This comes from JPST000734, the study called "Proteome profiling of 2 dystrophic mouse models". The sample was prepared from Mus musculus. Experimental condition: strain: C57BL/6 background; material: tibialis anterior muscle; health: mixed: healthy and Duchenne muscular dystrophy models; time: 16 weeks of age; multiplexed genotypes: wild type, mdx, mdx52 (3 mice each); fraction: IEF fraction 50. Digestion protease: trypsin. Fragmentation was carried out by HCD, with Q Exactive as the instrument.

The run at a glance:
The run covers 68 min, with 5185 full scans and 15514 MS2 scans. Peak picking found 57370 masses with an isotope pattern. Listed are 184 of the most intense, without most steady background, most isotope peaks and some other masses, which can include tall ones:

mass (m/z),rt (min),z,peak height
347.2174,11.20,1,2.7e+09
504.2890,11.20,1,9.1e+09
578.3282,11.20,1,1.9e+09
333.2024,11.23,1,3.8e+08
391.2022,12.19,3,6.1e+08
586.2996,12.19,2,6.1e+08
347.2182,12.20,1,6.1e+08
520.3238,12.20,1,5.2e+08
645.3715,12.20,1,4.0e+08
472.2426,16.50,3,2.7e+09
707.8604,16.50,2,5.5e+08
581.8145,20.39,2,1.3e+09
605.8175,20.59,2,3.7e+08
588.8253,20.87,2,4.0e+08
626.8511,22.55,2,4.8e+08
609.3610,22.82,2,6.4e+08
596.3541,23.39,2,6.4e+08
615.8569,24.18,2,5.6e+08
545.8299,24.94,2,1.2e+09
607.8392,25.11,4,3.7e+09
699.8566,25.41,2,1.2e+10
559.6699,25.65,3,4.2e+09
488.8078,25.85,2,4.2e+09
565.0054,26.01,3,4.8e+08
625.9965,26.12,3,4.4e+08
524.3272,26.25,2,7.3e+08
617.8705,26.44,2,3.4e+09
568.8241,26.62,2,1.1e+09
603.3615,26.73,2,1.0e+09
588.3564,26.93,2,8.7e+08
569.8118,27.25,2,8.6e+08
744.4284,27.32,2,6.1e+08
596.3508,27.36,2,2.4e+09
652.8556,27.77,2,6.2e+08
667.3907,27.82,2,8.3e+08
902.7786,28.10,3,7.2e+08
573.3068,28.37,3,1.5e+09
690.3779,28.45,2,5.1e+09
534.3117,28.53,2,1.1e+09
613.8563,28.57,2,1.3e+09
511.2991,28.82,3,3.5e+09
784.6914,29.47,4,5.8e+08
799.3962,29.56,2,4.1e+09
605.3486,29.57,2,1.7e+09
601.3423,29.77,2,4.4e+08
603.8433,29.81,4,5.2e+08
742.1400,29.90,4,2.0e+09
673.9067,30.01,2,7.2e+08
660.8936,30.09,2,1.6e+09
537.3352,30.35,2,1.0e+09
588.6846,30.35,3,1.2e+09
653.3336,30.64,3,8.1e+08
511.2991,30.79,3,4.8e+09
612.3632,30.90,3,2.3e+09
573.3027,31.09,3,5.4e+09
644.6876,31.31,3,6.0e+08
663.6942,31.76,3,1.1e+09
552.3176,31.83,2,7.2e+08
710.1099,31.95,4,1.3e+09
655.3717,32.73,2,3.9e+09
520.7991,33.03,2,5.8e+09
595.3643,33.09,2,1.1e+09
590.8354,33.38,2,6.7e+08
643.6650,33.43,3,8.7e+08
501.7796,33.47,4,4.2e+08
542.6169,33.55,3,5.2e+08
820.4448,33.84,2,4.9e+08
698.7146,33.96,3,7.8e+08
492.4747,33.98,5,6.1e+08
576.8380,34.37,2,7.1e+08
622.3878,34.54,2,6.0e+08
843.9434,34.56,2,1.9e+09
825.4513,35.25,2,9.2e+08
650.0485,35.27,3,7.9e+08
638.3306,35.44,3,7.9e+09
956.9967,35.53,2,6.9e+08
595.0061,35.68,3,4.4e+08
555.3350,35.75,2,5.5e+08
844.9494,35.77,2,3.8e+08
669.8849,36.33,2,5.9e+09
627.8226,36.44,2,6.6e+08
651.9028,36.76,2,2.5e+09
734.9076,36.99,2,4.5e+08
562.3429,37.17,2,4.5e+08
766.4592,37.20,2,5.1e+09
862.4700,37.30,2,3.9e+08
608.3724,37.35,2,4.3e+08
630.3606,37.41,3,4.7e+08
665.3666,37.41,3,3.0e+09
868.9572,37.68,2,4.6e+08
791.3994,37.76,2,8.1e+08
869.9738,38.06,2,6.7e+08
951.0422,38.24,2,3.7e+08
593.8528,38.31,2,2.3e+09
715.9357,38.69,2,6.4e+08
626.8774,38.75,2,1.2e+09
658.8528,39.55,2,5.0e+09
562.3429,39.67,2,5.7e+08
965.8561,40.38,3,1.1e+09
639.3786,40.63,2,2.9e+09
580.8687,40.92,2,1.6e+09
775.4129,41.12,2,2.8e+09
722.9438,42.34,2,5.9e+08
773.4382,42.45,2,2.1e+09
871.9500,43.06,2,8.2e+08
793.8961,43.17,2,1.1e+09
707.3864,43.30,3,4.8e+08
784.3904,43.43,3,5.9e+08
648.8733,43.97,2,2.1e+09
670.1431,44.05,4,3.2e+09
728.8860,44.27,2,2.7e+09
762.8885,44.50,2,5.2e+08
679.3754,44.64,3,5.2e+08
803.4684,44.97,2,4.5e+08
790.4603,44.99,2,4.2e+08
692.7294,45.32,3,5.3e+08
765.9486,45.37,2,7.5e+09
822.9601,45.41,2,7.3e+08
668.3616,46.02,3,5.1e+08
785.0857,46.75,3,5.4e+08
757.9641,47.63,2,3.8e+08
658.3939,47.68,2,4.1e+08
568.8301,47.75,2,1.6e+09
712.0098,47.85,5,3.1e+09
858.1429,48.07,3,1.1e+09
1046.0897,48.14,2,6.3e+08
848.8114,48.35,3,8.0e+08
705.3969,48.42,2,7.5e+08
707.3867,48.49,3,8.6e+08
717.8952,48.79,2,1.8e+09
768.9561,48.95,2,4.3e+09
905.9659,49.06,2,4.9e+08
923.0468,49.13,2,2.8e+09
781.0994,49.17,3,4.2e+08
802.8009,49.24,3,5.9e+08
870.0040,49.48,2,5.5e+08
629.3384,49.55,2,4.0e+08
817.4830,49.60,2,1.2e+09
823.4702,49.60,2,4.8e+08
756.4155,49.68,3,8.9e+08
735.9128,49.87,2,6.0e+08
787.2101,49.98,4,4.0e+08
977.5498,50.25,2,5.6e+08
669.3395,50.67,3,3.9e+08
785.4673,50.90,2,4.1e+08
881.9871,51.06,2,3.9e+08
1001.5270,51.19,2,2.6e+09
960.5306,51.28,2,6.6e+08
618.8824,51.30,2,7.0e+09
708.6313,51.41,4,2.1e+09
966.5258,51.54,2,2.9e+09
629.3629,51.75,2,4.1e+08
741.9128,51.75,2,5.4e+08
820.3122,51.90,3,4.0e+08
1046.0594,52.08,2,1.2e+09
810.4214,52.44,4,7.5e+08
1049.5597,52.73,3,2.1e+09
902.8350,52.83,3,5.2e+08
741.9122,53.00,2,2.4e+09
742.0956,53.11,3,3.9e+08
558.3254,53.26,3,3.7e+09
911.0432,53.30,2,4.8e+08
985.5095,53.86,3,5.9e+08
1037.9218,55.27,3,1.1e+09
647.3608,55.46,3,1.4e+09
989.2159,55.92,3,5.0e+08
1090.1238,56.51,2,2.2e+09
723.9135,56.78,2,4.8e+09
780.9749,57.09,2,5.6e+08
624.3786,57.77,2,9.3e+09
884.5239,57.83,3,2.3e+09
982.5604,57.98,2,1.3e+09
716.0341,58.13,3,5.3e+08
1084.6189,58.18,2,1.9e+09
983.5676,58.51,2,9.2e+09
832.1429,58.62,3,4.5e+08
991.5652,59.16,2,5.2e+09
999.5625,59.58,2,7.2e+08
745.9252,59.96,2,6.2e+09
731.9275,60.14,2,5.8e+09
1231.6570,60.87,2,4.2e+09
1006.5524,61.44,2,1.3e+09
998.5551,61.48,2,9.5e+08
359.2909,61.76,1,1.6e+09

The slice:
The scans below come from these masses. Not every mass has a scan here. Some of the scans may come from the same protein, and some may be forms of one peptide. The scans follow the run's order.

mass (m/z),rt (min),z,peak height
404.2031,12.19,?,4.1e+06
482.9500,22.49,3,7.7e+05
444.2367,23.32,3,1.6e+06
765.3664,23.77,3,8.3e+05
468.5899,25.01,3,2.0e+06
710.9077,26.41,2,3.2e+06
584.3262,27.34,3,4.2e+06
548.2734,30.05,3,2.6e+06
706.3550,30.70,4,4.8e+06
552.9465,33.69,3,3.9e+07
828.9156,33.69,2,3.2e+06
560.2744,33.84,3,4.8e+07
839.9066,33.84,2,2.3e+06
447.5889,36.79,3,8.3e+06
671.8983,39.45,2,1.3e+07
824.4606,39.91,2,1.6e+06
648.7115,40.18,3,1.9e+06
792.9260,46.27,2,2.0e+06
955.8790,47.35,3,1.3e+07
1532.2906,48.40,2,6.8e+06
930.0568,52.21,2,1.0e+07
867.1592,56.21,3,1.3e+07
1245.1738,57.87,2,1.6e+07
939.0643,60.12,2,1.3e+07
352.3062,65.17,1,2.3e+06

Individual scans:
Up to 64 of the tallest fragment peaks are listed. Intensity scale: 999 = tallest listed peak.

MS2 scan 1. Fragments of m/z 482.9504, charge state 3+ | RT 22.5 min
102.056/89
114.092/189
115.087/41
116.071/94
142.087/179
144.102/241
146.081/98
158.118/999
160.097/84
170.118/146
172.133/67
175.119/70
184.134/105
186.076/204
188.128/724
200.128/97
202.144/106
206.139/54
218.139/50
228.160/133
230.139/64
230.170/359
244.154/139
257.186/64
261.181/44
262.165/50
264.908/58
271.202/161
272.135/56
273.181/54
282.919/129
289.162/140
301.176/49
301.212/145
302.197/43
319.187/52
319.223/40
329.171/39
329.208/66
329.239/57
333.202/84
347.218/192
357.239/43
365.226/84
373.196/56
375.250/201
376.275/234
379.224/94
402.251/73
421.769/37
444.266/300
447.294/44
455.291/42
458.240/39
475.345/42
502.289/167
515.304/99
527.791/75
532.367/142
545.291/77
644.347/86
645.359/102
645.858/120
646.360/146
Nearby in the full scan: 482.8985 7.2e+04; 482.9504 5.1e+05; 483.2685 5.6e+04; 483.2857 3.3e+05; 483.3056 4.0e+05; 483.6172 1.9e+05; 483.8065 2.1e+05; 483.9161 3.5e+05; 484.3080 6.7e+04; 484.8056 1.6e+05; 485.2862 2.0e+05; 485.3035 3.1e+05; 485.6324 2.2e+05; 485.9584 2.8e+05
Fragment assignments: 376.28 is y1 +K[TMT6plex]; 475.35 is y2 +V; 532.37 is y3 +G; 402.25 is y5²⁺ +RD; 502.29 is y7²⁺ +AE; 329.24 is b1 +[TMT6plex]-V; 444.27 is b2 +D; 515.30 is b3 +A; 644.35 is b4 +E; 458.24 is b6²⁺ +RD; 102.06 is imm E; 230.17 is cleaved tag
Top hit: [TMT6plex]-VDAERDGVK[TMT6plex]
ID confidence: very high
Protein: Ubiquitin-conjugating enzyme E2 R1 (Cdc34, Q8CFI2)

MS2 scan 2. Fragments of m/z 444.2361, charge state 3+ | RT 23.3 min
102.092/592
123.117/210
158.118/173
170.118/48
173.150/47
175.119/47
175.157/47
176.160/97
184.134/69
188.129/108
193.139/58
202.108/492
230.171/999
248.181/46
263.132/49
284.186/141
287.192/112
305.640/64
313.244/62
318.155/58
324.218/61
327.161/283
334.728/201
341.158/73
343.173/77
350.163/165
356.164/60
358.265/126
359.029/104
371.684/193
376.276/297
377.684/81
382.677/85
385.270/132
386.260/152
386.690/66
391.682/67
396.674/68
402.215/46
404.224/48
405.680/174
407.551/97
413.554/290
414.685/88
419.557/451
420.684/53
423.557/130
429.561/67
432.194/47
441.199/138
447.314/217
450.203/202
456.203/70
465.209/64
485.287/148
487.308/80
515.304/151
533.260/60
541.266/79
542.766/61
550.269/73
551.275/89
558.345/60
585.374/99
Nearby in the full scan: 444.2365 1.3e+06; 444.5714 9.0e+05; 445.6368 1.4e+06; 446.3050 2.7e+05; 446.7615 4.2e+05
Fragment assignments: 376.28 is y1 +K[TMT6plex]; 447.31 is y2 +A; 343.17 is y4²⁺ +AE[Cation:Ca]; 386.69 is y5²⁺ +S; 358.27 is y1-H2O; 377.68 is y5-H2O²⁺; 230.17 is cleaved tag
Top hit: [TMT6plex]-TVESAEAK[TMT6plex] with a calcium ion in place of two protons (+37.947 Da) (unlocalised)
ID confidence: low
Protein: a variant or close relative of Titin (Ttn, A2ASS6), if the peptide is right

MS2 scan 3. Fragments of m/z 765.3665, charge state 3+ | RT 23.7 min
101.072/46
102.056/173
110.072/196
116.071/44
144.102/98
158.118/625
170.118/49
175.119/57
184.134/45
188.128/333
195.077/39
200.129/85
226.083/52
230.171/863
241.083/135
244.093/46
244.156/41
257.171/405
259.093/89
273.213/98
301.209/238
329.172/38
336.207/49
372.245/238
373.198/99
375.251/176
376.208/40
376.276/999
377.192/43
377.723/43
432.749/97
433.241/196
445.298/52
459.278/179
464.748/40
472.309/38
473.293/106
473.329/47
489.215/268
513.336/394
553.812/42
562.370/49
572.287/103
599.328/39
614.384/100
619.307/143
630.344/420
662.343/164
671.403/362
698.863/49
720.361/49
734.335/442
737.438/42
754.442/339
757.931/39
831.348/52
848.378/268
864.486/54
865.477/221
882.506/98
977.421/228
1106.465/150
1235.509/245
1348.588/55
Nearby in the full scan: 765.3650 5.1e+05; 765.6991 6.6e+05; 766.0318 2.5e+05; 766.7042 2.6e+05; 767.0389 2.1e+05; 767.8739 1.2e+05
Fragment assignments: 376.28 is y1 +K[TMT6plex]; 513.34 is y2 +H; 257.17 is y2²⁺; 614.38 is y3 +T; 671.40 is y4 +G; 336.21 is y4²⁺; 301.21 is b1 +[TMT6plex]-A; 372.25 is b2 +A; 459.28 is b3 +S; 619.31 is b4 +C[Carbamidomethyl]; 734.34 is b5 +D; 848.38 is b6 +N; 977.42 is b7 +E; 1106.47 is b8 +E; 1235.51 is b9 +E; 1348.59 is b10 +I; 754.44 is y5-CH4SO; 882.51 is y6-CH4SO; 464.75 is y6-H2O²⁺; 831.35 is b6-NH3; 273.21 is a1; 226.08 is internal NE-H2O; 241.08 is internal EE-H2O; 244.09 is internal NE; 259.09 is internal EE; 101.07 is imm Q; 102.06 is imm E; 110.07 is imm H; 230.17 is cleaved tag
Top hit: [TMT6plex]-AASC[Carbamidomethyl]DNEEEIQM[Oxidation]GTHK[TMT6plex]
ID confidence: very high
Protein: HMG box-containing protein 1 (Hbp1, Q8R316)

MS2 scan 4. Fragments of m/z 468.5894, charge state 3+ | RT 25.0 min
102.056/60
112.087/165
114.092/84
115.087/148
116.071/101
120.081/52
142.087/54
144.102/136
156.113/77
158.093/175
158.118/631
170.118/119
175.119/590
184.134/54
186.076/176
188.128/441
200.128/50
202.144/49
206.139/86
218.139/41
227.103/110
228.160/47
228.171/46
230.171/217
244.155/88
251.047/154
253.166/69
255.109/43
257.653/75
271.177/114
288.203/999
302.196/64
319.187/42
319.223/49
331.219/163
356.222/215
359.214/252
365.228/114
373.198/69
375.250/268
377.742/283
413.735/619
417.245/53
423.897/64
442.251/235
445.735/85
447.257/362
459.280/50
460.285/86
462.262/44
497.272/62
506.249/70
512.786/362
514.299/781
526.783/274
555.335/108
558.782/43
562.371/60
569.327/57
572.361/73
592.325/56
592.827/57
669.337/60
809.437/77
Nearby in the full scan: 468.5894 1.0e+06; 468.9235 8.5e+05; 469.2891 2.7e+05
Fragment assignments: 175.12 is y1 +R; 288.20 is y2 +L; 417.25 is y3 +E; 514.30 is y4 +P; 257.65 is y4²⁺; 359.21 is b1 +[TMT6plex]-E; 506.25 is b2 +M[Oxidation]; 445.74 is b5²⁺ +LRD; 558.78 is b7²⁺ +PE; 158.09 is y1-NH3; 271.18 is y2-NH3; 497.27 is y4-NH3; 442.25 is b2-CH4SO; 555.34 is b3-CH4SO; 331.22 is a1; 447.26 is prec-CH4SO³⁺; 102.06 is imm E; 112.09 is imm R-NH3; 230.17 is cleaved tag
Top hit: [TMT6plex]-EM[Oxidation]LRDPELR
ID confidence: very high
Protein: Serine/threonine-protein kinase MRCK beta (Cdc42bpb, Q7TT50)

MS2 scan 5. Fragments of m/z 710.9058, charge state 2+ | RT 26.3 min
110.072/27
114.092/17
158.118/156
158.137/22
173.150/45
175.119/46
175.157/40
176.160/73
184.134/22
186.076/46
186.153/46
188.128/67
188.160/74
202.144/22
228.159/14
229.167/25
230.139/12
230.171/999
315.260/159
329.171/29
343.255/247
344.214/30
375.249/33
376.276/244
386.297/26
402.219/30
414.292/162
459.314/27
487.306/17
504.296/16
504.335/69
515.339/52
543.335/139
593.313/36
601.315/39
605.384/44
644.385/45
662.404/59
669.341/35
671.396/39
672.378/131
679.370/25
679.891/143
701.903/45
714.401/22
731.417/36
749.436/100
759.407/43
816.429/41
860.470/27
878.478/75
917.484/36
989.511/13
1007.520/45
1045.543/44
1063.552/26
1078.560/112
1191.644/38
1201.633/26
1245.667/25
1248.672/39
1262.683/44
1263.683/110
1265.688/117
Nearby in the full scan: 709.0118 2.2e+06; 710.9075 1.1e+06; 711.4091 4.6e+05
Fragment assignments: 376.28 is y1 +K[TMT6plex]; 504.34 is y2 +Q; 605.38 is y3 +T; 662.40 is y4 +G; 749.44 is y5 +S; 878.48 is y6 +E; 1007.52 is y7 +E; 1078.56 is y8 +A; 343.26 is b1 +[TMT6plex]-L; 414.29 is b2 +A; 543.34 is b3 +E; 672.38 is b4 +E; 759.41 is b5 +S; 816.43 is b6 +G; 917.48 is b7 +T; 1045.54 is b8 +Q; 487.31 is y2-NH3; 860.47 is y6-H2O; 989.51 is y7-H2O; 315.26 is a1; 386.30 is a2; 515.34 is a3; 644.39 is a4; 731.42 is a5; 701.90 is prec-H2O²⁺; 230.17 is cleaved tag
Top hit: [TMT6plex]-LAEESGTQK[TMT6plex]
ID confidence: very high
Protein: Titin (Ttn, A2ASS6)

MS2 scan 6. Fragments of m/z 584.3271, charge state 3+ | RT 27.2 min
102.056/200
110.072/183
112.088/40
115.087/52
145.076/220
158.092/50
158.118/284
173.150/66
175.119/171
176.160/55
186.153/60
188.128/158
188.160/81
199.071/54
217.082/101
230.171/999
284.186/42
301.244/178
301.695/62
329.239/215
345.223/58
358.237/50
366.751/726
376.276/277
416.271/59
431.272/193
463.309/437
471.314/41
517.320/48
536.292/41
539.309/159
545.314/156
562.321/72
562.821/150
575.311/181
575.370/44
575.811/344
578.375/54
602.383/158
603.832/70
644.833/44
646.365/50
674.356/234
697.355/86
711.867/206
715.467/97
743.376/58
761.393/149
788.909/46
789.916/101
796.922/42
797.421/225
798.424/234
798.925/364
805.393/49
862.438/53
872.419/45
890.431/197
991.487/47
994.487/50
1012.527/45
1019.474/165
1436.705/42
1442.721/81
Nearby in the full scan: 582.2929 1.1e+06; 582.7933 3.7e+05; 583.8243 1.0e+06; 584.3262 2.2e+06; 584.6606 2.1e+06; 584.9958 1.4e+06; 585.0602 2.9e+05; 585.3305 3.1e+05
Fragment assignments: 376.28 is y1 +K[TMT6plex]; 463.31 is y2 +S; 366.75 is y4²⁺ +LR; 431.27 is y5²⁺ +E; 539.31 is y7²⁺ +SE; 603.83 is y8²⁺ +E; 711.87 is y10²⁺ +SE; 329.24 is b1 +[TMT6plex]-V; 416.27 is b2 +S; 545.31 is b3 +E; 674.36 is b4 +E; 761.39 is b5 +S; 890.43 is b6 +E; 1019.47 is b7 +E; 644.83 is b9²⁺ +LR; 602.38 is y3-NH3; 301.70 is y3-NH3²⁺; 715.47 is y4-NH3; 358.24 is y4-NH3²⁺; 743.38 is b5-H2O; 872.42 is b6-H2O; 301.24 is a1; 517.32 is a3; 646.37 is a4; 862.44 is a6; 199.07 is internal SE-H2O; 217.08 is internal SE; 102.06 is imm E; 112.09 is imm R-NH3; 230.17 is cleaved tag
Top hit: [TMT6plex]-VSEESEELRSK[TMT6plex]
ID confidence: very high
Protein: Titin (Ttn, A2ASS6)

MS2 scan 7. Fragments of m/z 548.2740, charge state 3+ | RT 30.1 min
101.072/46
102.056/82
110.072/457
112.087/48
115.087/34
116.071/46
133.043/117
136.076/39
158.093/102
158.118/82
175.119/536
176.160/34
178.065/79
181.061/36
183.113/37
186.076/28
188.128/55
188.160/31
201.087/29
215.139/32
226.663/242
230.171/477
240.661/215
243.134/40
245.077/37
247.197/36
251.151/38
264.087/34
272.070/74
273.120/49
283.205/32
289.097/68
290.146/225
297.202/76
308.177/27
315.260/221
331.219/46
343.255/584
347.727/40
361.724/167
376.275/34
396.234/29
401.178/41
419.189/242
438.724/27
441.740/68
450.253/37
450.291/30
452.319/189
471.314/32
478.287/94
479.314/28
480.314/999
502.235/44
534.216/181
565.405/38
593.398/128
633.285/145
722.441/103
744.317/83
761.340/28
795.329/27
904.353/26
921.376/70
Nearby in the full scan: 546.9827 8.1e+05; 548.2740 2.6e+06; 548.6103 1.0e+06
Fragment assignments: 175.12 is y1 +R; 290.15 is y2 +D; 419.19 is y3 +E; 534.22 is y4 +D; 633.29 is y5 +V; 761.34 is y6 +Q; 921.38 is y7 +C[Carbamidomethyl]; 343.26 is b1 +[TMT6plex]-I; 480.31 is b2 +H; 240.66 is b2²⁺; 593.40 is b3 +L; 297.20 is b3²⁺; 722.44 is b4 +E; 361.72 is b4²⁺; 441.74 is b5²⁺ +C[Carbamidomethyl]; 158.09 is y1-NH3; 273.12 is y2-NH3; 401.18 is y3-H2O; 744.32 is y6-NH3; 904.35 is y7-NH3; 315.26 is a1; 452.32 is a2; 565.41 is a3; 215.14 is internal LE-CO; 243.13 is internal LE; 245.08 is internal DE; 251.15 is internal HL; 289.10 is internal C[Carbamidomethyl]Q; 101.07 is imm Q; 102.06 is imm E; 110.07 is imm H; 112.09 is imm R-NH3; 133.04 is imm C(cam); 230.17 is cleaved tag
Top hit: [TMT6plex]-IHLEC[Carbamidomethyl]QVDEDR
ID confidence: very high
Protein: Titin (Ttn, A2ASS6)

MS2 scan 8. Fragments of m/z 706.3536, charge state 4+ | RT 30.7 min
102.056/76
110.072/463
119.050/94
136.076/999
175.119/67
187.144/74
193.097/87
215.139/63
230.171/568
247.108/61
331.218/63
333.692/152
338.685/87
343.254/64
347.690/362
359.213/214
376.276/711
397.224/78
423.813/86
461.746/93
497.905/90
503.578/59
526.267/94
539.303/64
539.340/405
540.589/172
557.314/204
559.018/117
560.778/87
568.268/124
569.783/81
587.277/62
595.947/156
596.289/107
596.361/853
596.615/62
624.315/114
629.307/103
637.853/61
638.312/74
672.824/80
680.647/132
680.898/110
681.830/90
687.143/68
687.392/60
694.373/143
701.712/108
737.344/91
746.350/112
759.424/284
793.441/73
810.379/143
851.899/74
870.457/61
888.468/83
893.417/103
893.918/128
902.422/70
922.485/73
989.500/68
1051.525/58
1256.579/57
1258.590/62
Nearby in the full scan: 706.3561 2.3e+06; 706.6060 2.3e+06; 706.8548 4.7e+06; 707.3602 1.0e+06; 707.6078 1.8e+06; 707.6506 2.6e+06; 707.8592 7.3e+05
Fragment assignments: 376.28 is y1 +K[TMT6plex]; 539.34 is y2 +Y; 596.36 is y3 +G; 759.42 is y4 +Y; 888.47 is y5 +E; 359.21 is b1 +[TMT6plex]-E; 557.31 is b3 +PT; 694.37 is b4 +H; 347.69 is b4²⁺; 793.44 is b5 +V; 397.22 is b5²⁺; 922.49 is b6 +E; 461.75 is b6²⁺; 1051.53 is b7 +E; 526.27 is b7²⁺; 569.78 is b8²⁺ +S; 638.31 is b9²⁺ +H; 681.83 is b10²⁺ +S; 746.35 is b11²⁺ +Q[Deamidated]; 497.91 is b11³⁺; 810.38 is b12²⁺ +Q; 540.59 is b12³⁺; 870.46 is y5-H2O; 539.30 is b3-H2O; 338.69 is b4-H2O²⁺; 560.78 is b8-H2O²⁺; 629.31 is b9-H2O²⁺; 672.82 is b10-H2O²⁺; 737.34 is b11-H2O²⁺; 851.90 is b13-H2O²⁺; 902.42 is b14-H2O²⁺; 331.22 is a1; 187.14 is internal TL-CO; 215.14 is internal TL; 102.06 is imm E; 110.07 is imm H; 136.08 is imm Y; 230.17 is cleaved tag
Top hit: [TMT6plex]-EPTHVEESHSQ[Deamidated]QTTLEYGYK[TMT6plex]
ID confidence: high
Not ruled out: [TMT6plex]-EPTHVEESHSQQ[Deamidated]TTLEYGYK[TMT6plex] - very low
Protein: Titin (Ttn, A2ASS6)

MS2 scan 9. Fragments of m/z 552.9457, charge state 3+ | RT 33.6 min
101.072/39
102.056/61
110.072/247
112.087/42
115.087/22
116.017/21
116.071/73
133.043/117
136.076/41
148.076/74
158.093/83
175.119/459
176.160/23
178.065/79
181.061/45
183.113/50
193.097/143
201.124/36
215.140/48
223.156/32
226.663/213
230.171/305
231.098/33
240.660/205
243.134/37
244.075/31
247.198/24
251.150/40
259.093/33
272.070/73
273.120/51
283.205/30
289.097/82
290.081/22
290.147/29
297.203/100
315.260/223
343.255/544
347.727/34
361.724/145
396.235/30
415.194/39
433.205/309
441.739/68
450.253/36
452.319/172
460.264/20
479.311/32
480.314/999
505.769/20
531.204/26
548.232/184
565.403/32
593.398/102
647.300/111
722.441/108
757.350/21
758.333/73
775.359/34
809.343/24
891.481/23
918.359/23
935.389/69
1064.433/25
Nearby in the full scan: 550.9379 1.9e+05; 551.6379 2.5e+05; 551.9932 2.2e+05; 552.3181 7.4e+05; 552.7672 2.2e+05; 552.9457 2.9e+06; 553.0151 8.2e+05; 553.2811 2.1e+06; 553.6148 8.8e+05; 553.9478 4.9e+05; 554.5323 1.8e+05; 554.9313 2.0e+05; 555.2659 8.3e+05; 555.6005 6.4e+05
Against scan 7, the neutral mass is about 14.02 Da heavier. Shared peaks include scan 7's b2²⁺, b3, b3²⁺, b4, b4²⁺, b5²⁺, y1 and y2. Shifted by that mass: that scan's y3 to 433.21, y4 to 548.23, y5 to 647.30, y6 to 775.36, y7 to 935.39.
Fragment assignments: 175.12 is y1 +R; 290.15 is y2 +D; 433.21 is y3 +E[Methyl]; 548.23 is y4 +D; 647.30 is y5 +V; 775.36 is y6 +Q; 935.39 is y7 +C[Carbamidomethyl]; 1064.43 is y8 +E; 343.26 is b1 +[TMT6plex]-I; 480.31 is b2 +H; 240.66 is b2²⁺; 593.40 is b3 +L; 297.20 is b3²⁺; 722.44 is b4 +E; 361.72 is b4²⁺; 441.74 is b5²⁺ +C[Carbamidomethyl]; 505.77 is b6²⁺ +Q; 158.09 is y1-NH3; 273.12 is y2-NH3; 415.19 is y3-H2O; 531.20 is y4-NH3; 757.35 is y6-H2O; 758.33 is y6-NH3; 918.36 is y7-NH3; 315.26 is a1; 452.32 is a2; 565.40 is a3; 215.14 is internal LE-CO; 223.16 is internal HL-CO; 231.10 is internal DE[Methyl]-CO; 243.13 is internal LE; 251.15 is internal HL; 259.09 is internal DE[Methyl]; 272.07 is internal EC[Carbamidomethyl]-H2O; 289.10 is internal C[Carbamidomethyl]Q; 290.08 is internal EC[Carbamidomethyl]; 101.07 is imm Q; 102.06 is imm E; 110.07 is imm H; 112.09 is imm R-NH3; 133.04 is imm C(cam); 230.17 is cleaved tag
Top hit: [TMT6plex]-IHLEC[Carbamidomethyl]QVDE[Methyl]DR
ID confidence: high
Protein: Titin (Ttn, A2ASS6)

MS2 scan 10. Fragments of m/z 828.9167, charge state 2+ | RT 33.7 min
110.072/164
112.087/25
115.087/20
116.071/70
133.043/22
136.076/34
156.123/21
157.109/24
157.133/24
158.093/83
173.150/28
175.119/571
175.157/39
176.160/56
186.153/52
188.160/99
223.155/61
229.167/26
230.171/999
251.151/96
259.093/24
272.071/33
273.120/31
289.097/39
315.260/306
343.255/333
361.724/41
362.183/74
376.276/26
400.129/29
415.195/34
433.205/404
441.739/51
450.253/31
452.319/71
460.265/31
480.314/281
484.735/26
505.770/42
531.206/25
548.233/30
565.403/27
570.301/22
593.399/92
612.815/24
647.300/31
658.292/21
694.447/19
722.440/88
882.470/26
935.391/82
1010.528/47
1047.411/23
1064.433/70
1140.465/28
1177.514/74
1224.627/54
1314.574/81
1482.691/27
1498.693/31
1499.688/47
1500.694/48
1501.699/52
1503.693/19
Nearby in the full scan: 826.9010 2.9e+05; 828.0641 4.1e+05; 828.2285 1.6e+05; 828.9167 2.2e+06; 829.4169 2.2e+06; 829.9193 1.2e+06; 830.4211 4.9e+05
Same neutral mass as scan 9, in a different charge state and at about the same time. Shared peaks include that scan's b5²⁺, b6²⁺, y1, y3, y4, y5, y7 and y8.
Fragment assignments: 175.12 is y1 +R; 433.21 is y3 +E[Methyl]D; 548.23 is y4 +D; 647.30 is y5 +V; 935.39 is y7 +C[Carbamidomethyl]Q; 1064.43 is y8 +E; 1177.51 is y9 +L; 1314.57 is y10 +H; 343.26 is b1 +[TMT6plex]-I; 480.31 is b2 +H; 593.40 is b3 +L; 722.44 is b4 +E; 882.47 is b5 +C[Carbamidomethyl]; 441.74 is b5²⁺; 1010.53 is b6 +Q; 505.77 is b6²⁺; 1224.63 is b8 +VD; 612.82 is b8²⁺; 157.11 is y1-H2O; 158.09 is y1-NH3; 273.12 is y2-NH3; 415.20 is y3-H2O; 531.21 is y4-NH3; 1047.41 is y8-NH3; 315.26 is a1; 452.32 is a2; 565.40 is a3; 694.45 is a4; 223.16 is internal HL-CO; 251.15 is internal HL; 259.09 is internal DE[Methyl]; 289.10 is internal C[Carbamidomethyl]Q; 110.07 is imm H; 112.09 is imm R-NH3; 133.04 is imm C(cam); 230.17 is cleaved tag
Top hit: [TMT6plex]-IHLEC[Carbamidomethyl]QVDE[Methyl]DR
ID confidence: high
Protein: Titin (Ttn, A2ASS6)

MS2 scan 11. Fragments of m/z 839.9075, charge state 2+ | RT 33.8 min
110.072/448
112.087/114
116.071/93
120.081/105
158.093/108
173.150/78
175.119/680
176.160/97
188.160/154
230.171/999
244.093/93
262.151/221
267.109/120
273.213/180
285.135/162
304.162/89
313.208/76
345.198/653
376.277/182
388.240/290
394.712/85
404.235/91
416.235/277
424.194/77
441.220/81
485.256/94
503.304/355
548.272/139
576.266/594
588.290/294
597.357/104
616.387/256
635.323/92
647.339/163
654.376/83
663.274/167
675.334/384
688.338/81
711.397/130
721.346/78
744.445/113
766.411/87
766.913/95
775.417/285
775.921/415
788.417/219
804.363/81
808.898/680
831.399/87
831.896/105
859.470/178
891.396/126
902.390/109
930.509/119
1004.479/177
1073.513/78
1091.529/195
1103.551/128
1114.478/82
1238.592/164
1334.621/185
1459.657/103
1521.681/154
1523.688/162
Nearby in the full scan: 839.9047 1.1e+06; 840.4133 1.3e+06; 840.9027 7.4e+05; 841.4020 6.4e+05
Fragment assignments: 175.12 is y1 +R; 304.16 is y2 +E; 441.22 is y3 +H; 588.29 is y4 +F; 804.36 is y6 +SE; 891.40 is y7 +S; 1004.48 is y8 +I; 1103.55 is y9 +V; 1334.62 is y11 +AC[Carbamidomethyl]; 345.20 is b1 +[TMT6plex]-D; 416.24 is b2 +A; 576.27 is b3 +C[Carbamidomethyl]; 675.33 is b4 +V; 788.42 is b5 +I; 1091.53 is b8 +SSE; 1238.59 is b9 +F; 158.09 is y1-NH3; 424.19 is y3-NH3; 1073.51 is b8-H2O; 388.24 is a2; 548.27 is a3; 647.34 is a4; 831.40 is prec-NH3²⁺; 267.11 is internal HE; 285.14 is internal FH; 110.07 is imm H; 112.09 is imm R-NH3; 120.08 is imm F; 230.17 is cleaved tag; 831.90 is prec-NH3²⁺ iso1
Top hit: [TMT6plex]-DAC[Carbamidomethyl]VISSEFHER
ID confidence: very high
Protein: Transmembrane 9 superfamily member 2 (Tm9sf2, P58021)

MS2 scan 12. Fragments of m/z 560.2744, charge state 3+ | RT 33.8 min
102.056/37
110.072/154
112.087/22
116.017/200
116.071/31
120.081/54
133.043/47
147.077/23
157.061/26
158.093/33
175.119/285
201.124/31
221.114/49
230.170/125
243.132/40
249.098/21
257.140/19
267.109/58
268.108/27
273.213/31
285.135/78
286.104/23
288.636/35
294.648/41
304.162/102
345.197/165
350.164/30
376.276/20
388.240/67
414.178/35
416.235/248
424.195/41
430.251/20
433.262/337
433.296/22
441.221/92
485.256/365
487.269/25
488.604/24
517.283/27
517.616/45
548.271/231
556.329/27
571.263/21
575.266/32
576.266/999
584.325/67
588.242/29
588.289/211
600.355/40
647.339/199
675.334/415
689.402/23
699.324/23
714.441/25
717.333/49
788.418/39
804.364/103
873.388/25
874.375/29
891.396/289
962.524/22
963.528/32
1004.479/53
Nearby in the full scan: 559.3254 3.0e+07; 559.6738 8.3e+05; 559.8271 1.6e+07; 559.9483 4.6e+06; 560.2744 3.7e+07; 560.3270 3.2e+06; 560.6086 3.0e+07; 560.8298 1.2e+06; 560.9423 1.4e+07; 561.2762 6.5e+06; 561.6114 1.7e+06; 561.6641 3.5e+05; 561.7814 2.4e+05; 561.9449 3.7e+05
The same neutral mass as scan 11, in a different charge state and at about the same time. The peaks in common include scan 11's b5, y1, y2, y3, y4, y6, y7 and y8.
Fragment assignments: 175.12 is y1 +R; 304.16 is y2 +E; 441.22 is y3 +H; 221.11 is y3²⁺; 588.29 is y4 +F; 294.65 is y4²⁺; 717.33 is y5 +E; 804.36 is y6 +S; 891.40 is y7 +S; 1004.48 is y8 +I; 345.20 is b1 +[TMT6plex]-D; 416.24 is b2 +A; 576.27 is b3 +C[Carbamidomethyl]; 675.33 is b4 +V; 788.42 is b5 +I; 158.09 is y1-NH3; 424.20 is y3-NH3; 571.26 is y4-NH3; 699.32 is y5-H2O; 350.16 is y5-H2O²⁺; 873.39 is y7-H2O; 874.38 is y7-NH3; 388.24 is a2; 548.27 is a3; 647.34 is a4; 201.12 is internal IS; 249.10 is internal HE-H2O; 257.14 is internal FH-CO; 267.11 is internal HE; 285.14 is internal FH; 414.18 is internal EFH; 102.06 is imm E; 110.07 is imm H; 112.09 is imm R-NH3; 120.08 is imm F; 133.04 is imm C(cam); 230.17 is cleaved tag
Top hit: [TMT6plex]-DAC[Carbamidomethyl]VISSEFHER
ID confidence: very high
Protein: Transmembrane 9 superfamily member 2 (Tm9sf2, P58021)

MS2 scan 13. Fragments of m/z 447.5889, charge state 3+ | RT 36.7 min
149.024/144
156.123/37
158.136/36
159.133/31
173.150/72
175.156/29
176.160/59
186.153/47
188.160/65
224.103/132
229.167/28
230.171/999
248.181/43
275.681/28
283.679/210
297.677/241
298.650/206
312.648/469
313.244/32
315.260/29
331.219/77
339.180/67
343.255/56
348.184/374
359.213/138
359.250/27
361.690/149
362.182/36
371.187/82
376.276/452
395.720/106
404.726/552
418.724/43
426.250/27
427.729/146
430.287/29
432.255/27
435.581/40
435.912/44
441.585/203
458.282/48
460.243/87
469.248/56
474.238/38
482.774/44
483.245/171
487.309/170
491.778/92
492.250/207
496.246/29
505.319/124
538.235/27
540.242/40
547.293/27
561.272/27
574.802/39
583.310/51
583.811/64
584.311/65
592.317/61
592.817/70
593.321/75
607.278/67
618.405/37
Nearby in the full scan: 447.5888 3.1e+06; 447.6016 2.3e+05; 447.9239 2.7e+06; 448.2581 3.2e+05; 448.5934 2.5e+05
Fragment assignments: none
Top hit: none found

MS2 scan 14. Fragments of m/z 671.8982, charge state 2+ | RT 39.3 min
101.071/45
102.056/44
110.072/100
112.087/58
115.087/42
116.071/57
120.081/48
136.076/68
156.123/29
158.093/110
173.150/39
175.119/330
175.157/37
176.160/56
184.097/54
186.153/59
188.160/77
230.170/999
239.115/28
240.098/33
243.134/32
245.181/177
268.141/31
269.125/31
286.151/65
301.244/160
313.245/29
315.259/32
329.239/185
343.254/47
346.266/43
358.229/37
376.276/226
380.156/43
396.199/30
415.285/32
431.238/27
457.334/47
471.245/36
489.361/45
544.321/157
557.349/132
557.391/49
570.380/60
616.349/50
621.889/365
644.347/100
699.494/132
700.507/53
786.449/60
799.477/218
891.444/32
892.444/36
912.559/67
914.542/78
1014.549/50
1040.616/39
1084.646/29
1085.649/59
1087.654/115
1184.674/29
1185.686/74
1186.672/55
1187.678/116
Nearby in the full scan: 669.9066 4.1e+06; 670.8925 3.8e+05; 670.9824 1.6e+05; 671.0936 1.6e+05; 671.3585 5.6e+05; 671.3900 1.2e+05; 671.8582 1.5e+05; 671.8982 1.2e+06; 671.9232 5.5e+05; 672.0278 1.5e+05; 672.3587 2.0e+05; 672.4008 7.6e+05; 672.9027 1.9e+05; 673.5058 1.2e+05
Fragment assignments: 175.12 is y1 +R; 431.24 is y3 +QQ; 544.32 is y4 +I; 786.45 is y6 +LE; 1014.55 is y7 +K[Succinyl]; 329.24 is b1 +[TMT6plex]-V; 557.35 is b2 +K[Succinyl]; 799.48 is b4 +LE; 912.56 is b5 +I; 1040.62 is b6 +Q; 158.09 is y1-NH3; 286.15 is y2-NH3; 301.24 is a1; 471.25 is internal K[Succinyl]LE; 101.07 is imm Q; 102.06 is imm E; 112.09 is imm R-NH3; 230.17 is cleaved tag
Top hit: [TMT6plex]-VK[Succinyl]LEIQQR
ID confidence: high
Protein: Titin (Ttn, A2ASS6)

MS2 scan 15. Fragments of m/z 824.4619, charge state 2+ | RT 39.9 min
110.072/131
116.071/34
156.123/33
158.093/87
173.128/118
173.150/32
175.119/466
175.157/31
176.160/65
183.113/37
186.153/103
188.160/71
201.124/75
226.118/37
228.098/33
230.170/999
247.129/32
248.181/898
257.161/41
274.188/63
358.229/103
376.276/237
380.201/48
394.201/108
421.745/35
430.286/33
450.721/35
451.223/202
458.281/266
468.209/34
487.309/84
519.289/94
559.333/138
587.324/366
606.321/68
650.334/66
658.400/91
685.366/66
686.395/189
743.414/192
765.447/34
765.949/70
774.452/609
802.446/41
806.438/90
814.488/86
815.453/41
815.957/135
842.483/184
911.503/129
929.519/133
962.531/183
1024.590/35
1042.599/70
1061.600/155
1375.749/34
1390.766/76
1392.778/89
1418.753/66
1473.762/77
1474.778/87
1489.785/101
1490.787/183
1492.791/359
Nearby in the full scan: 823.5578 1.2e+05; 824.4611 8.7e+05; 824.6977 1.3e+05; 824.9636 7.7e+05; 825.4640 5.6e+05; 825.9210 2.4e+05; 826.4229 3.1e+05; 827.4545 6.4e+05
Fragment assignments: 175.12 is y1 +R; 274.19 is y2 +V; 519.29 is y5 +GST; 606.32 is y6 +S; 806.44 is y8 +SI; 962.53 is y10 +GV; 1061.60 is y11 +V; 458.28 is b1 +[TMT6plex]-K[Succinyl]; 587.32 is b2 +E; 686.40 is b3 +V; 743.41 is b4 +G; 842.48 is b5 +V; 929.52 is b6 +S; 1042.60 is b7 +I; 158.09 is y1-NH3; 257.16 is y2-NH3; 911.50 is b6-H2O; 1024.59 is b7-H2O; 430.29 is a1; 559.33 is a2; 658.40 is a3; 814.49 is a5; 815.45 is prec-H2O²⁺; 230.17 is cleaved tag
Top hit: [TMT6plex]-K[Succinyl]EVGVSISGSTVR
ID confidence: high
Protein: Titin (Ttn, A2ASS6)

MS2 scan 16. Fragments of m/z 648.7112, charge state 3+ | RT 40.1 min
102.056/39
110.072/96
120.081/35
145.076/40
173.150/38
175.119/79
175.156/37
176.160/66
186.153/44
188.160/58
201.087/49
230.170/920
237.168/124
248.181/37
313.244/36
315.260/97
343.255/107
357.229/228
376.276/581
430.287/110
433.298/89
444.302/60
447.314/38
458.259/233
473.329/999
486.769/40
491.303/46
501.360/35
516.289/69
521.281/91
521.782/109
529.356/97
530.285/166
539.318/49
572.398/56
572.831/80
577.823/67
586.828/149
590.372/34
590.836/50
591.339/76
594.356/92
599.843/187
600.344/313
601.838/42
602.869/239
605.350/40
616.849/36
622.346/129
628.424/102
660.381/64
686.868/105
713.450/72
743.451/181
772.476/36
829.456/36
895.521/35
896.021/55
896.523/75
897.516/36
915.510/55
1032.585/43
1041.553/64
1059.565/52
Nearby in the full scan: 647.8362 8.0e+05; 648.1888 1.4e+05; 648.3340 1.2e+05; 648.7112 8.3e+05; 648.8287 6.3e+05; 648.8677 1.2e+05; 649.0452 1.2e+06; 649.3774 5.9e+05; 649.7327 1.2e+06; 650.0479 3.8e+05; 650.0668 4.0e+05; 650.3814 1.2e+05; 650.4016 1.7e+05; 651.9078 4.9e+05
Fragment assignments: 376.28 is y1 +K[TMT6plex]; 473.33 is y2 +P; 237.17 is y2²⁺; 572.40 is y3 +V; 772.48 is y5 +AE; 713.45 is b4; 357.23 is b4²⁺; 915.51 is b6 +SD; 458.26 is b6²⁺; 486.77 is b7²⁺ +G; 1059.57 is b8 +S; 530.29 is b8²⁺; 586.83 is b9²⁺ +L; 622.35 is b10²⁺ +A; 686.87 is b11²⁺ +E; 1041.55 is b8-H2O; 521.28 is b8-H2O²⁺; 577.82 is b9-H2O²⁺; 201.09 is internal AE; 102.06 is imm E; 230.17 is cleaved tag; 521.78 is b8-H2O²⁺ iso1
Top hit: [TMT6plex]-RLVDSDGSLAEVPK[TMT6plex]
ID confidence: very high
Protein: Metalloreductase STEAP3 (Steap3, Q8CI59)

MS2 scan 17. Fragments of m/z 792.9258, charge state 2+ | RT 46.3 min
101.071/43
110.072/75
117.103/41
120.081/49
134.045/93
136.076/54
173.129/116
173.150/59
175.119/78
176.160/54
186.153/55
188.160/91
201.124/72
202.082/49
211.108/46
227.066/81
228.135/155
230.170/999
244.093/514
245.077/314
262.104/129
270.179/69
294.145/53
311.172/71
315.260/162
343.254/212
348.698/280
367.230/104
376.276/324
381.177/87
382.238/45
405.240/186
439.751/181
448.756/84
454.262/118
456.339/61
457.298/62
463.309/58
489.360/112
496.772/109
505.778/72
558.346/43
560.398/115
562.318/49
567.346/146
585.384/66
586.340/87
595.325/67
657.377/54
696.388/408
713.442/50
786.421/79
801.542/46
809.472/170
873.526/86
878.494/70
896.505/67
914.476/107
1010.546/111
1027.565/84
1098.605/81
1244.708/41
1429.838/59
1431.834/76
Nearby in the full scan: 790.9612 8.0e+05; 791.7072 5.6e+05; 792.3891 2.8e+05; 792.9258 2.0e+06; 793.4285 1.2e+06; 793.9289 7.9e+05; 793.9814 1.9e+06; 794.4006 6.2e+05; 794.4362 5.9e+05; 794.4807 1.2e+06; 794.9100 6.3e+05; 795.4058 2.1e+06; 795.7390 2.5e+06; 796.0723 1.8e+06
Fragment assignments: 134.05 is y1 +D; 262.10 is y2 +Q; 367.23 is b1 +[TMT6plex]-H; 454.26 is b2 +S; 567.35 is b3 +L; 696.39 is b4 +E; 809.47 is b5 +L; 896.51 is b6 +S; 448.76 is b6²⁺; 1010.55 is b7 +N; 505.78 is b7²⁺; 562.32 is b8²⁺ +L; 244.09 is y2-H2O; 245.08 is y2-NH3; 878.49 is b6-H2O; 439.75 is b6-H2O²⁺; 496.77 is b7-H2O²⁺; 101.07 is imm Q; 110.07 is imm H; 230.17 is cleaved tag
Top hit: [TMT6plex]-HSLELSNLTVQD
ID confidence: very high
Protein: Titin (Ttn, A2ASS6)

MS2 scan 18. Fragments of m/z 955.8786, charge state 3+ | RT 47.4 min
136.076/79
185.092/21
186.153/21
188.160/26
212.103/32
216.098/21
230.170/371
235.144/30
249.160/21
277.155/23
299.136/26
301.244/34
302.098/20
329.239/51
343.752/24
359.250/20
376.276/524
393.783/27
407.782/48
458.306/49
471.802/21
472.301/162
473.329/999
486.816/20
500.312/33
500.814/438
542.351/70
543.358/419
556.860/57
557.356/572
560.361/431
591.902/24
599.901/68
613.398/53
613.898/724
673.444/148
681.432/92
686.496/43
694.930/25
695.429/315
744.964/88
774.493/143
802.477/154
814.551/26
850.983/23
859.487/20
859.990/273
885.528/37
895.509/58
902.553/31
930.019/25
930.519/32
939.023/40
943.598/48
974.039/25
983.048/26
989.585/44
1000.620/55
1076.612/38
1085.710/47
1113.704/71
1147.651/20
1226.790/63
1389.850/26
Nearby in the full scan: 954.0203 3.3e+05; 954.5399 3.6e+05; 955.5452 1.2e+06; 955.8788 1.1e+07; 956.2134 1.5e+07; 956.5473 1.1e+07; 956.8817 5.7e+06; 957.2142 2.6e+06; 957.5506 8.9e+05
Fragment assignments: 376.28 is y1 +K[TMT6plex]; 473.33 is y2 +P; 560.36 is y3 +S; 673.44 is y4 +I; 774.49 is y5 +T; 902.55 is y6 +Q; 989.59 is y7 +S; 1076.61 is y8 +S; 1147.65 is y9 +A; 329.24 is b1 +[TMT6plex]-V; 686.50 is b2 +K[TMT6plex]; 343.75 is b2²⁺; 814.55 is b3 +Q; 407.78 is b3²⁺; 943.60 is b4 +E; 472.30 is b4²⁺; 1000.62 is b5 +G; 500.81 is b5²⁺; 1113.70 is b6 +I; 557.36 is b6²⁺; 1226.79 is b7 +L; 613.90 is b7²⁺; 1389.85 is b8 +Y; 695.43 is b8²⁺; 744.96 is b9²⁺ +V; 802.48 is b10²⁺ +D; 859.99 is b11²⁺ +D; 895.51 is b12²⁺ +A; 939.02 is b13²⁺ +S; 359.25 is y1-NH3; 542.35 is y3-H2O; 885.53 is y6-NH3; 850.98 is b11-H2O²⁺; 930.02 is b13-H2O²⁺; 930.52 is b13-NH3²⁺; 301.24 is a1; 1085.71 is a6; 185.09 is internal SP; 216.10 is internal SQ; 249.16 is internal LY-CO; 277.16 is internal LY; 302.10 is internal DDA; 136.08 is imm Y; 230.17 is cleaved tag
Top hit: [TMT6plex]-VK[TMT6plex]QEGILYVDDASSQTISPK[TMT6plex]
ID confidence: very high
Protein: Laminin subunit alpha-2 (Lama2, Q60675)

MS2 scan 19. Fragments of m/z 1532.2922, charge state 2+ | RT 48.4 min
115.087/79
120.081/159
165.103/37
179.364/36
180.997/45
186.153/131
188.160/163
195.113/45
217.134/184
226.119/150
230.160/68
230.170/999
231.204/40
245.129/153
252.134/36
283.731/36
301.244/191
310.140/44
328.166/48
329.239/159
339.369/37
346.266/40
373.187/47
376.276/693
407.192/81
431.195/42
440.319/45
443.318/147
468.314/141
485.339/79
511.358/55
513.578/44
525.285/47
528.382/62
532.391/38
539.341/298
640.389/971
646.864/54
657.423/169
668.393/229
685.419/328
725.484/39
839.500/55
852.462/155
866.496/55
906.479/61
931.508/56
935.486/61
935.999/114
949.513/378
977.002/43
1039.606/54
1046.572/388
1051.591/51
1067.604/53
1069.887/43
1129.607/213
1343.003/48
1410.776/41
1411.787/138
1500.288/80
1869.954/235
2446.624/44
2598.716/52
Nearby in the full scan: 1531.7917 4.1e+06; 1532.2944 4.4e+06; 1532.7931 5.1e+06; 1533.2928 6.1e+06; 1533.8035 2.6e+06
Fragment assignments: 376.28 is y1 +K[TMT6plex]; 539.34 is y2 +Y; 640.39 is y3 +T; 852.46 is y5 +PD; 949.51 is y6 +P; 1046.57 is y7 +P; 329.24 is b1 +[TMT6plex]-V; 485.34 is b2 +R; 685.42 is b4 +AE; 1067.60 is b8; 1869.95 is b15; 935.49 is b15²⁺; 931.51 is y6-H2O; 1129.61 is y8-CH4SO; 468.31 is b2-NH3; 668.39 is b4-NH3; 866.50 is b6-NH3; 301.24 is a1; 528.38 is a3; 657.42 is a4; 1039.61 is a8; 195.11 is internal PP; 217.13 is internal FP-CO; 226.12 is internal PQ; 245.13 is internal FP; 310.14 is internal PPD; 373.19 is internal PQF; 407.19 is internal PPPD; 431.20 is internal PFAD; 120.08 is imm F; 230.17 is cleaved tag
Top hit: [TMT6plex]-VRAEPTPSPQFPFADM[Oxidation]PPPDTYK[TMT6plex] with an M+1 precursor
ID confidence: very high
Protein: Titin (Ttn, A2ASS6)

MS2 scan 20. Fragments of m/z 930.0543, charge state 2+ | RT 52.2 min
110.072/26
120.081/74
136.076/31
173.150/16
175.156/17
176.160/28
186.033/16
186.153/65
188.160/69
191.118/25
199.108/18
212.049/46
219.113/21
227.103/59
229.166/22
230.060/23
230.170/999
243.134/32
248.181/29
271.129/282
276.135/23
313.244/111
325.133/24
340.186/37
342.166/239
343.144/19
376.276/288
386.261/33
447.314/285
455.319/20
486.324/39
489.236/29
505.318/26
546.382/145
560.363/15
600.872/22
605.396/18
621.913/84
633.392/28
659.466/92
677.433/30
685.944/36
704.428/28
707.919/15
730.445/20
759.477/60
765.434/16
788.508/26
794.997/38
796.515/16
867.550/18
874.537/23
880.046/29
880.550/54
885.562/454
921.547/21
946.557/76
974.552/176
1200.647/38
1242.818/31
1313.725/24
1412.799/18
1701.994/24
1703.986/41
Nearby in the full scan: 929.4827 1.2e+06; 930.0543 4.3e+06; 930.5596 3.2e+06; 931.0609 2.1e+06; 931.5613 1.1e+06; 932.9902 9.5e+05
Fragment assignments: 376.28 is y1 +K[TMT6plex]; 447.31 is y2 +A; 546.38 is y3 +V; 659.47 is y4 +I; 788.51 is y5 +E; 885.56 is y6 +P; 974.55 is b6; 1200.65 is b8 +PE; 1313.73 is b9 +I; 1412.80 is b10 +V; 867.55 is y6-H2O; 946.56 is a6; 921.55 is prec-NH3²⁺; 340.19 is internal PEI; 120.08 is imm F; 230.17 is cleaved tag
Top hit: [TMT6plex]-GIAFQK[Succinyl]PEIVAK[TMT6plex]
ID confidence: high
Protein: Laminin subunit alpha-2 (Lama2, Q60675)

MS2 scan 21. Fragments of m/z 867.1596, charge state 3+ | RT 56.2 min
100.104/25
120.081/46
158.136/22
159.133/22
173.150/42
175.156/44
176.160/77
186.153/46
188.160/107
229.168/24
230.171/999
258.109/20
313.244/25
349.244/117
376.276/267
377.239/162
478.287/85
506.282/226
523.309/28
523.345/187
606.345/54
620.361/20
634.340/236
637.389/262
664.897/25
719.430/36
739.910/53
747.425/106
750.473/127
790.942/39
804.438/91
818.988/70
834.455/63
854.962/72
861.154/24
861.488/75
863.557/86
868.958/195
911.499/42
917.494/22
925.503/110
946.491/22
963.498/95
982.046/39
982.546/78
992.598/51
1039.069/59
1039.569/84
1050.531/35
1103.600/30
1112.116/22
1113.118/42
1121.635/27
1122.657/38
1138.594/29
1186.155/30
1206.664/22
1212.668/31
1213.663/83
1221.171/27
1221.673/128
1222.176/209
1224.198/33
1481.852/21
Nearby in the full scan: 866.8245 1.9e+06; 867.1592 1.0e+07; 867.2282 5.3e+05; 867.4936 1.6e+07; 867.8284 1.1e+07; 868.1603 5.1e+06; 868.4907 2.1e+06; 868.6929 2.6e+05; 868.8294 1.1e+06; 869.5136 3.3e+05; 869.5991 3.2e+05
Fragment assignments: 376.28 is y1 +K[TMT6plex]; 523.35 is y2 +F; 637.39 is y3 +N; 750.47 is y4 +I; 863.56 is y5 +L; 992.60 is y6 +E; 1121.64 is y7 +E; 818.99 is y10²⁺ +SAK[TMT6plex]; 1112.12 is y15²⁺; 377.24 is b1 +[TMT6plex]-F; 506.28 is b2 +E; 634.34 is b3 +Q; 747.43 is b4 +L; 834.46 is b5 +S; 963.50 is b6 +E; 1050.53 is b7 +S; 739.91 is b9²⁺ +AK[TMT6plex]; 804.44 is b10²⁺ +E; 868.96 is b11²⁺ +E; 925.50 is b12²⁺ +L; 982.05 is b13²⁺ +I; 1039.07 is b14²⁺ +N; 620.36 is y3-NH3; 1103.60 is b15-H2O²⁺; 349.24 is a1; 478.29 is a2; 606.35 is a3; 719.43 is a4; 861.15 is prec-H2O³⁺; 861.49 is prec-NH3³⁺; 258.11 is internal EQ; 120.08 is imm F; 230.17 is cleaved tag; 982.55 is b13²⁺ iso1; 1039.57 is b14²⁺ iso1
Top hit: [TMT6plex]-FEQLSESAK[TMT6plex]EELINFK[TMT6plex]
ID confidence: very high
Protein: Sorting nexin-5 (Snx5, Q9D8U8)

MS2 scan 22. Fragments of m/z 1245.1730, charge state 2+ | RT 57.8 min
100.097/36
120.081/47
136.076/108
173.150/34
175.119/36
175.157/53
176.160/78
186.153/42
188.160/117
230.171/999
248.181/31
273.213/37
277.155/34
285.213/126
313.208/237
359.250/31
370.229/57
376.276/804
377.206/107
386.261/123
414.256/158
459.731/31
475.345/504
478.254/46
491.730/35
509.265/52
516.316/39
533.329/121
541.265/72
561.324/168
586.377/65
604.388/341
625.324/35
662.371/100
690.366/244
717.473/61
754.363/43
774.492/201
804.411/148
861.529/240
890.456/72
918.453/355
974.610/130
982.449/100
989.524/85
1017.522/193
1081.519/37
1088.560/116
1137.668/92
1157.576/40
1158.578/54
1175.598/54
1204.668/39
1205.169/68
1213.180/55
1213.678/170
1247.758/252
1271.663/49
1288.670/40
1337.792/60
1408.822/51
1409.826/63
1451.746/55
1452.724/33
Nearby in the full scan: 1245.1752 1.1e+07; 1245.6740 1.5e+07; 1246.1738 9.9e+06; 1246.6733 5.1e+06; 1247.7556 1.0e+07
Fragment assignments: 376.28 is y1 +K[TMT6plex]; 475.35 is y2 +V; 604.39 is y3 +E; 717.47 is y4 +I; 774.49 is y5 +G; 861.53 is y6 +S; 974.61 is y7 +L; 1137.67 is y8 +Y; 1337.79 is y10 +SL; 1408.82 is y11 +A; 377.21 is b1 +[TMT6plex]-M[Oxidation]; 478.25 is b2 +T; 625.32 is b3 +F; 754.36 is b4 +E; 982.45 is b6 +NN; 1081.52 is b7 +V; 359.25 is y1-NH3; 586.38 is y3-H2O; 414.26 is b2-CH4SO; 561.32 is b3-CH4SO; 690.37 is b4-CH4SO; 804.41 is b5-CH4SO; 918.45 is b6-CH4SO; 1017.52 is b7-CH4SO; 1088.56 is b8-CH4SO; 1175.60 is b9-CH4SO; 1288.67 is b10-CH4SO; 1451.75 is b11-CH4SO; 1213.18 is prec-CH4SO²⁺; 120.08 is imm F; 136.08 is imm Y; 230.17 is cleaved tag; 1409.83 is y11 iso1
Top hit: [TMT6plex]-M[Oxidation]TFENNVASLYLSGIEVK[TMT6plex]
ID confidence: very high
Protein: Titin (Ttn, A2ASS6)

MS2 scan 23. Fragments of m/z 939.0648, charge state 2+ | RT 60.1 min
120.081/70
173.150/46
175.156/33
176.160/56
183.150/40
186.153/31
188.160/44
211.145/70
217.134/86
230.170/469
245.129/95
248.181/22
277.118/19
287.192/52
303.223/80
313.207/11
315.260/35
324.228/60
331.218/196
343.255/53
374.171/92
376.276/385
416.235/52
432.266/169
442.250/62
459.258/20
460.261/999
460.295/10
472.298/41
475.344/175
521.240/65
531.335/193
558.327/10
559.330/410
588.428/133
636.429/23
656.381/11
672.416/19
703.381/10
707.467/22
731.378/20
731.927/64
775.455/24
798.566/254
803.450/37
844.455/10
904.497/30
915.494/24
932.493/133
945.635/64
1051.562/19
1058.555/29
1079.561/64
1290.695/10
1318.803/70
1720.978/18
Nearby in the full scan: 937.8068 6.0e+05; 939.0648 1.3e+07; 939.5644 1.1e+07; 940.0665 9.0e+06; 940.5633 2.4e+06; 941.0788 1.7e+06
Fragment assignments: 376.28 is y1 +K[TMT6plex]; 475.34 is y2 +V; 588.43 is y3 +L; 798.57 is y5 +PL; 945.64 is y6 +F; 1318.80 is y9 +PFE; 331.22 is b1 +[TMT6plex]-T; 460.26 is b2 +E; 559.33 is b3 +V; 656.38 is b4 +P; 803.45 is b5 +F; 932.49 is b6 +E; 1079.56 is b7 +F; 442.25 is b2-H2O; 303.22 is a1; 432.27 is a2; 531.34 is a3; 775.46 is a5; 904.50 is a6; 1051.56 is a7; 183.15 is internal PL-CO; 211.15 is internal PL; 217.13 is internal PF-CO; 245.13 is internal PF; 277.12 is internal FE; 324.23 is internal PLL; 374.17 is internal PFE; 521.24 is internal PFEF; 731.38 is internal PFEFPL; 120.08 is imm F; 230.17 is cleaved tag
Top hit: [TMT6plex]-TEVPFEFPLLVK[TMT6plex]
ID confidence: very high
Protein: Vacuolar protein sorting-associated protein 26C (Vps26c, O35075)

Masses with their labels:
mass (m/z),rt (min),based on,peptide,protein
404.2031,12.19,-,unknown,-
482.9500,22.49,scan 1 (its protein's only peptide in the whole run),[TMT6plex]-VDAERDGVK[TMT6plex],Cdc34 (rests on one peptide)
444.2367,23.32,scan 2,"[TMT6plex]-TVESAEAK[TMT6plex] plus a calcium ion in place of two protons (+37.947 Da), site not determined (only a guess)","a variant or close relative of Ttn, if the peptide is right"
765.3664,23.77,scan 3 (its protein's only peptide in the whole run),[TMT6plex]-AASC[Carbamidomethyl]DNEEEIQM[Oxidation]GTHK[TMT6plex],Hbp1 (rests on one peptide)
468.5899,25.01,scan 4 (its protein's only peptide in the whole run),[TMT6plex]-EM[Oxidation]LRDPELR,Cdc42bpb (rests on one peptide)
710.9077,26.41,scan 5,[TMT6plex]-LAEESGTQK[TMT6plex],Ttn
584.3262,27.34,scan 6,[TMT6plex]-VSEESEELRSK[TMT6plex],Ttn
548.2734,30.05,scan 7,[TMT6plex]-IHLEC[Carbamidomethyl]QVDEDR,Ttn
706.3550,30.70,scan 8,[TMT6plex]-EPTHVEESHSQ[Deamidated]QTTLEYGYK[TMT6plex] (site uncertain),Ttn
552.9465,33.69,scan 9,[TMT6plex]-IHLEC[Carbamidomethyl]QVDE[Methyl]DR,Ttn
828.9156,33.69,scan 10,[TMT6plex]-IHLEC[Carbamidomethyl]QVDE[Methyl]DR,Ttn
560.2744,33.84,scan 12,[TMT6plex]-DAC[Carbamidomethyl]VISSEFHER,Tm9sf2
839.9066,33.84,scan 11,[TMT6plex]-DAC[Carbamidomethyl]VISSEFHER,Tm9sf2
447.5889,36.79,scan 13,unknown,-
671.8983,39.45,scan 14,[TMT6plex]-VK[Succinyl]LEIQQR,Ttn
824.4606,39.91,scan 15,[TMT6plex]-K[Succinyl]EVGVSISGSTVR,Ttn
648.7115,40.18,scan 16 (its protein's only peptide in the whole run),[TMT6plex]-RLVDSDGSLAEVPK[TMT6plex],Steap3 (rests on one peptide)
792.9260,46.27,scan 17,[TMT6plex]-HSLELSNLTVQD,Ttn
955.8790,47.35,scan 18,[TMT6plex]-VK[TMT6plex]QEGILYVDDASSQTISPK[TMT6plex],Lama2
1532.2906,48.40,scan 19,[TMT6plex]-VRAEPTPSPQFPFADM[Oxidation]PPPDTYK[TMT6plex] with an M+1 precursor,Ttn
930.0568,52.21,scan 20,[TMT6plex]-GIAFQK[Succinyl]PEIVAK[TMT6plex],Lama2
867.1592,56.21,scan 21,[TMT6plex]-FEQLSESAK[TMT6plex]EELINFK[TMT6plex],Snx5
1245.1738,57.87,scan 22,[TMT6plex]-M[Oxidation]TFENNVASLYLSGIEVK[TMT6plex],Ttn
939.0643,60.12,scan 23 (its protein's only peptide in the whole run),[TMT6plex]-TEVPFEFPLLVK[TMT6plex],Vps26c (rests on one peptide)
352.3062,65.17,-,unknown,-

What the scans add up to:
- Scans 5, 6, 7, 8, 9, 10, 14, 15, 17, 19 and 22: 9 peptides of Titin (Ttn, A2ASS6). These scans cover residues 720-739, 872-894, 903-915, 1931-1938, 1996-2006, 4224-4232, 4494-4505, 4549-4559 and 5422-5439 of its 35213 residues. Scan 2 may belong here too.
- Scans 18 and 20: 2 peptides of Laminin subunit alpha-2 (Lama2, Q60675). These scans cover residues 1205-1216 and 2851-2870 of its 3118 residues.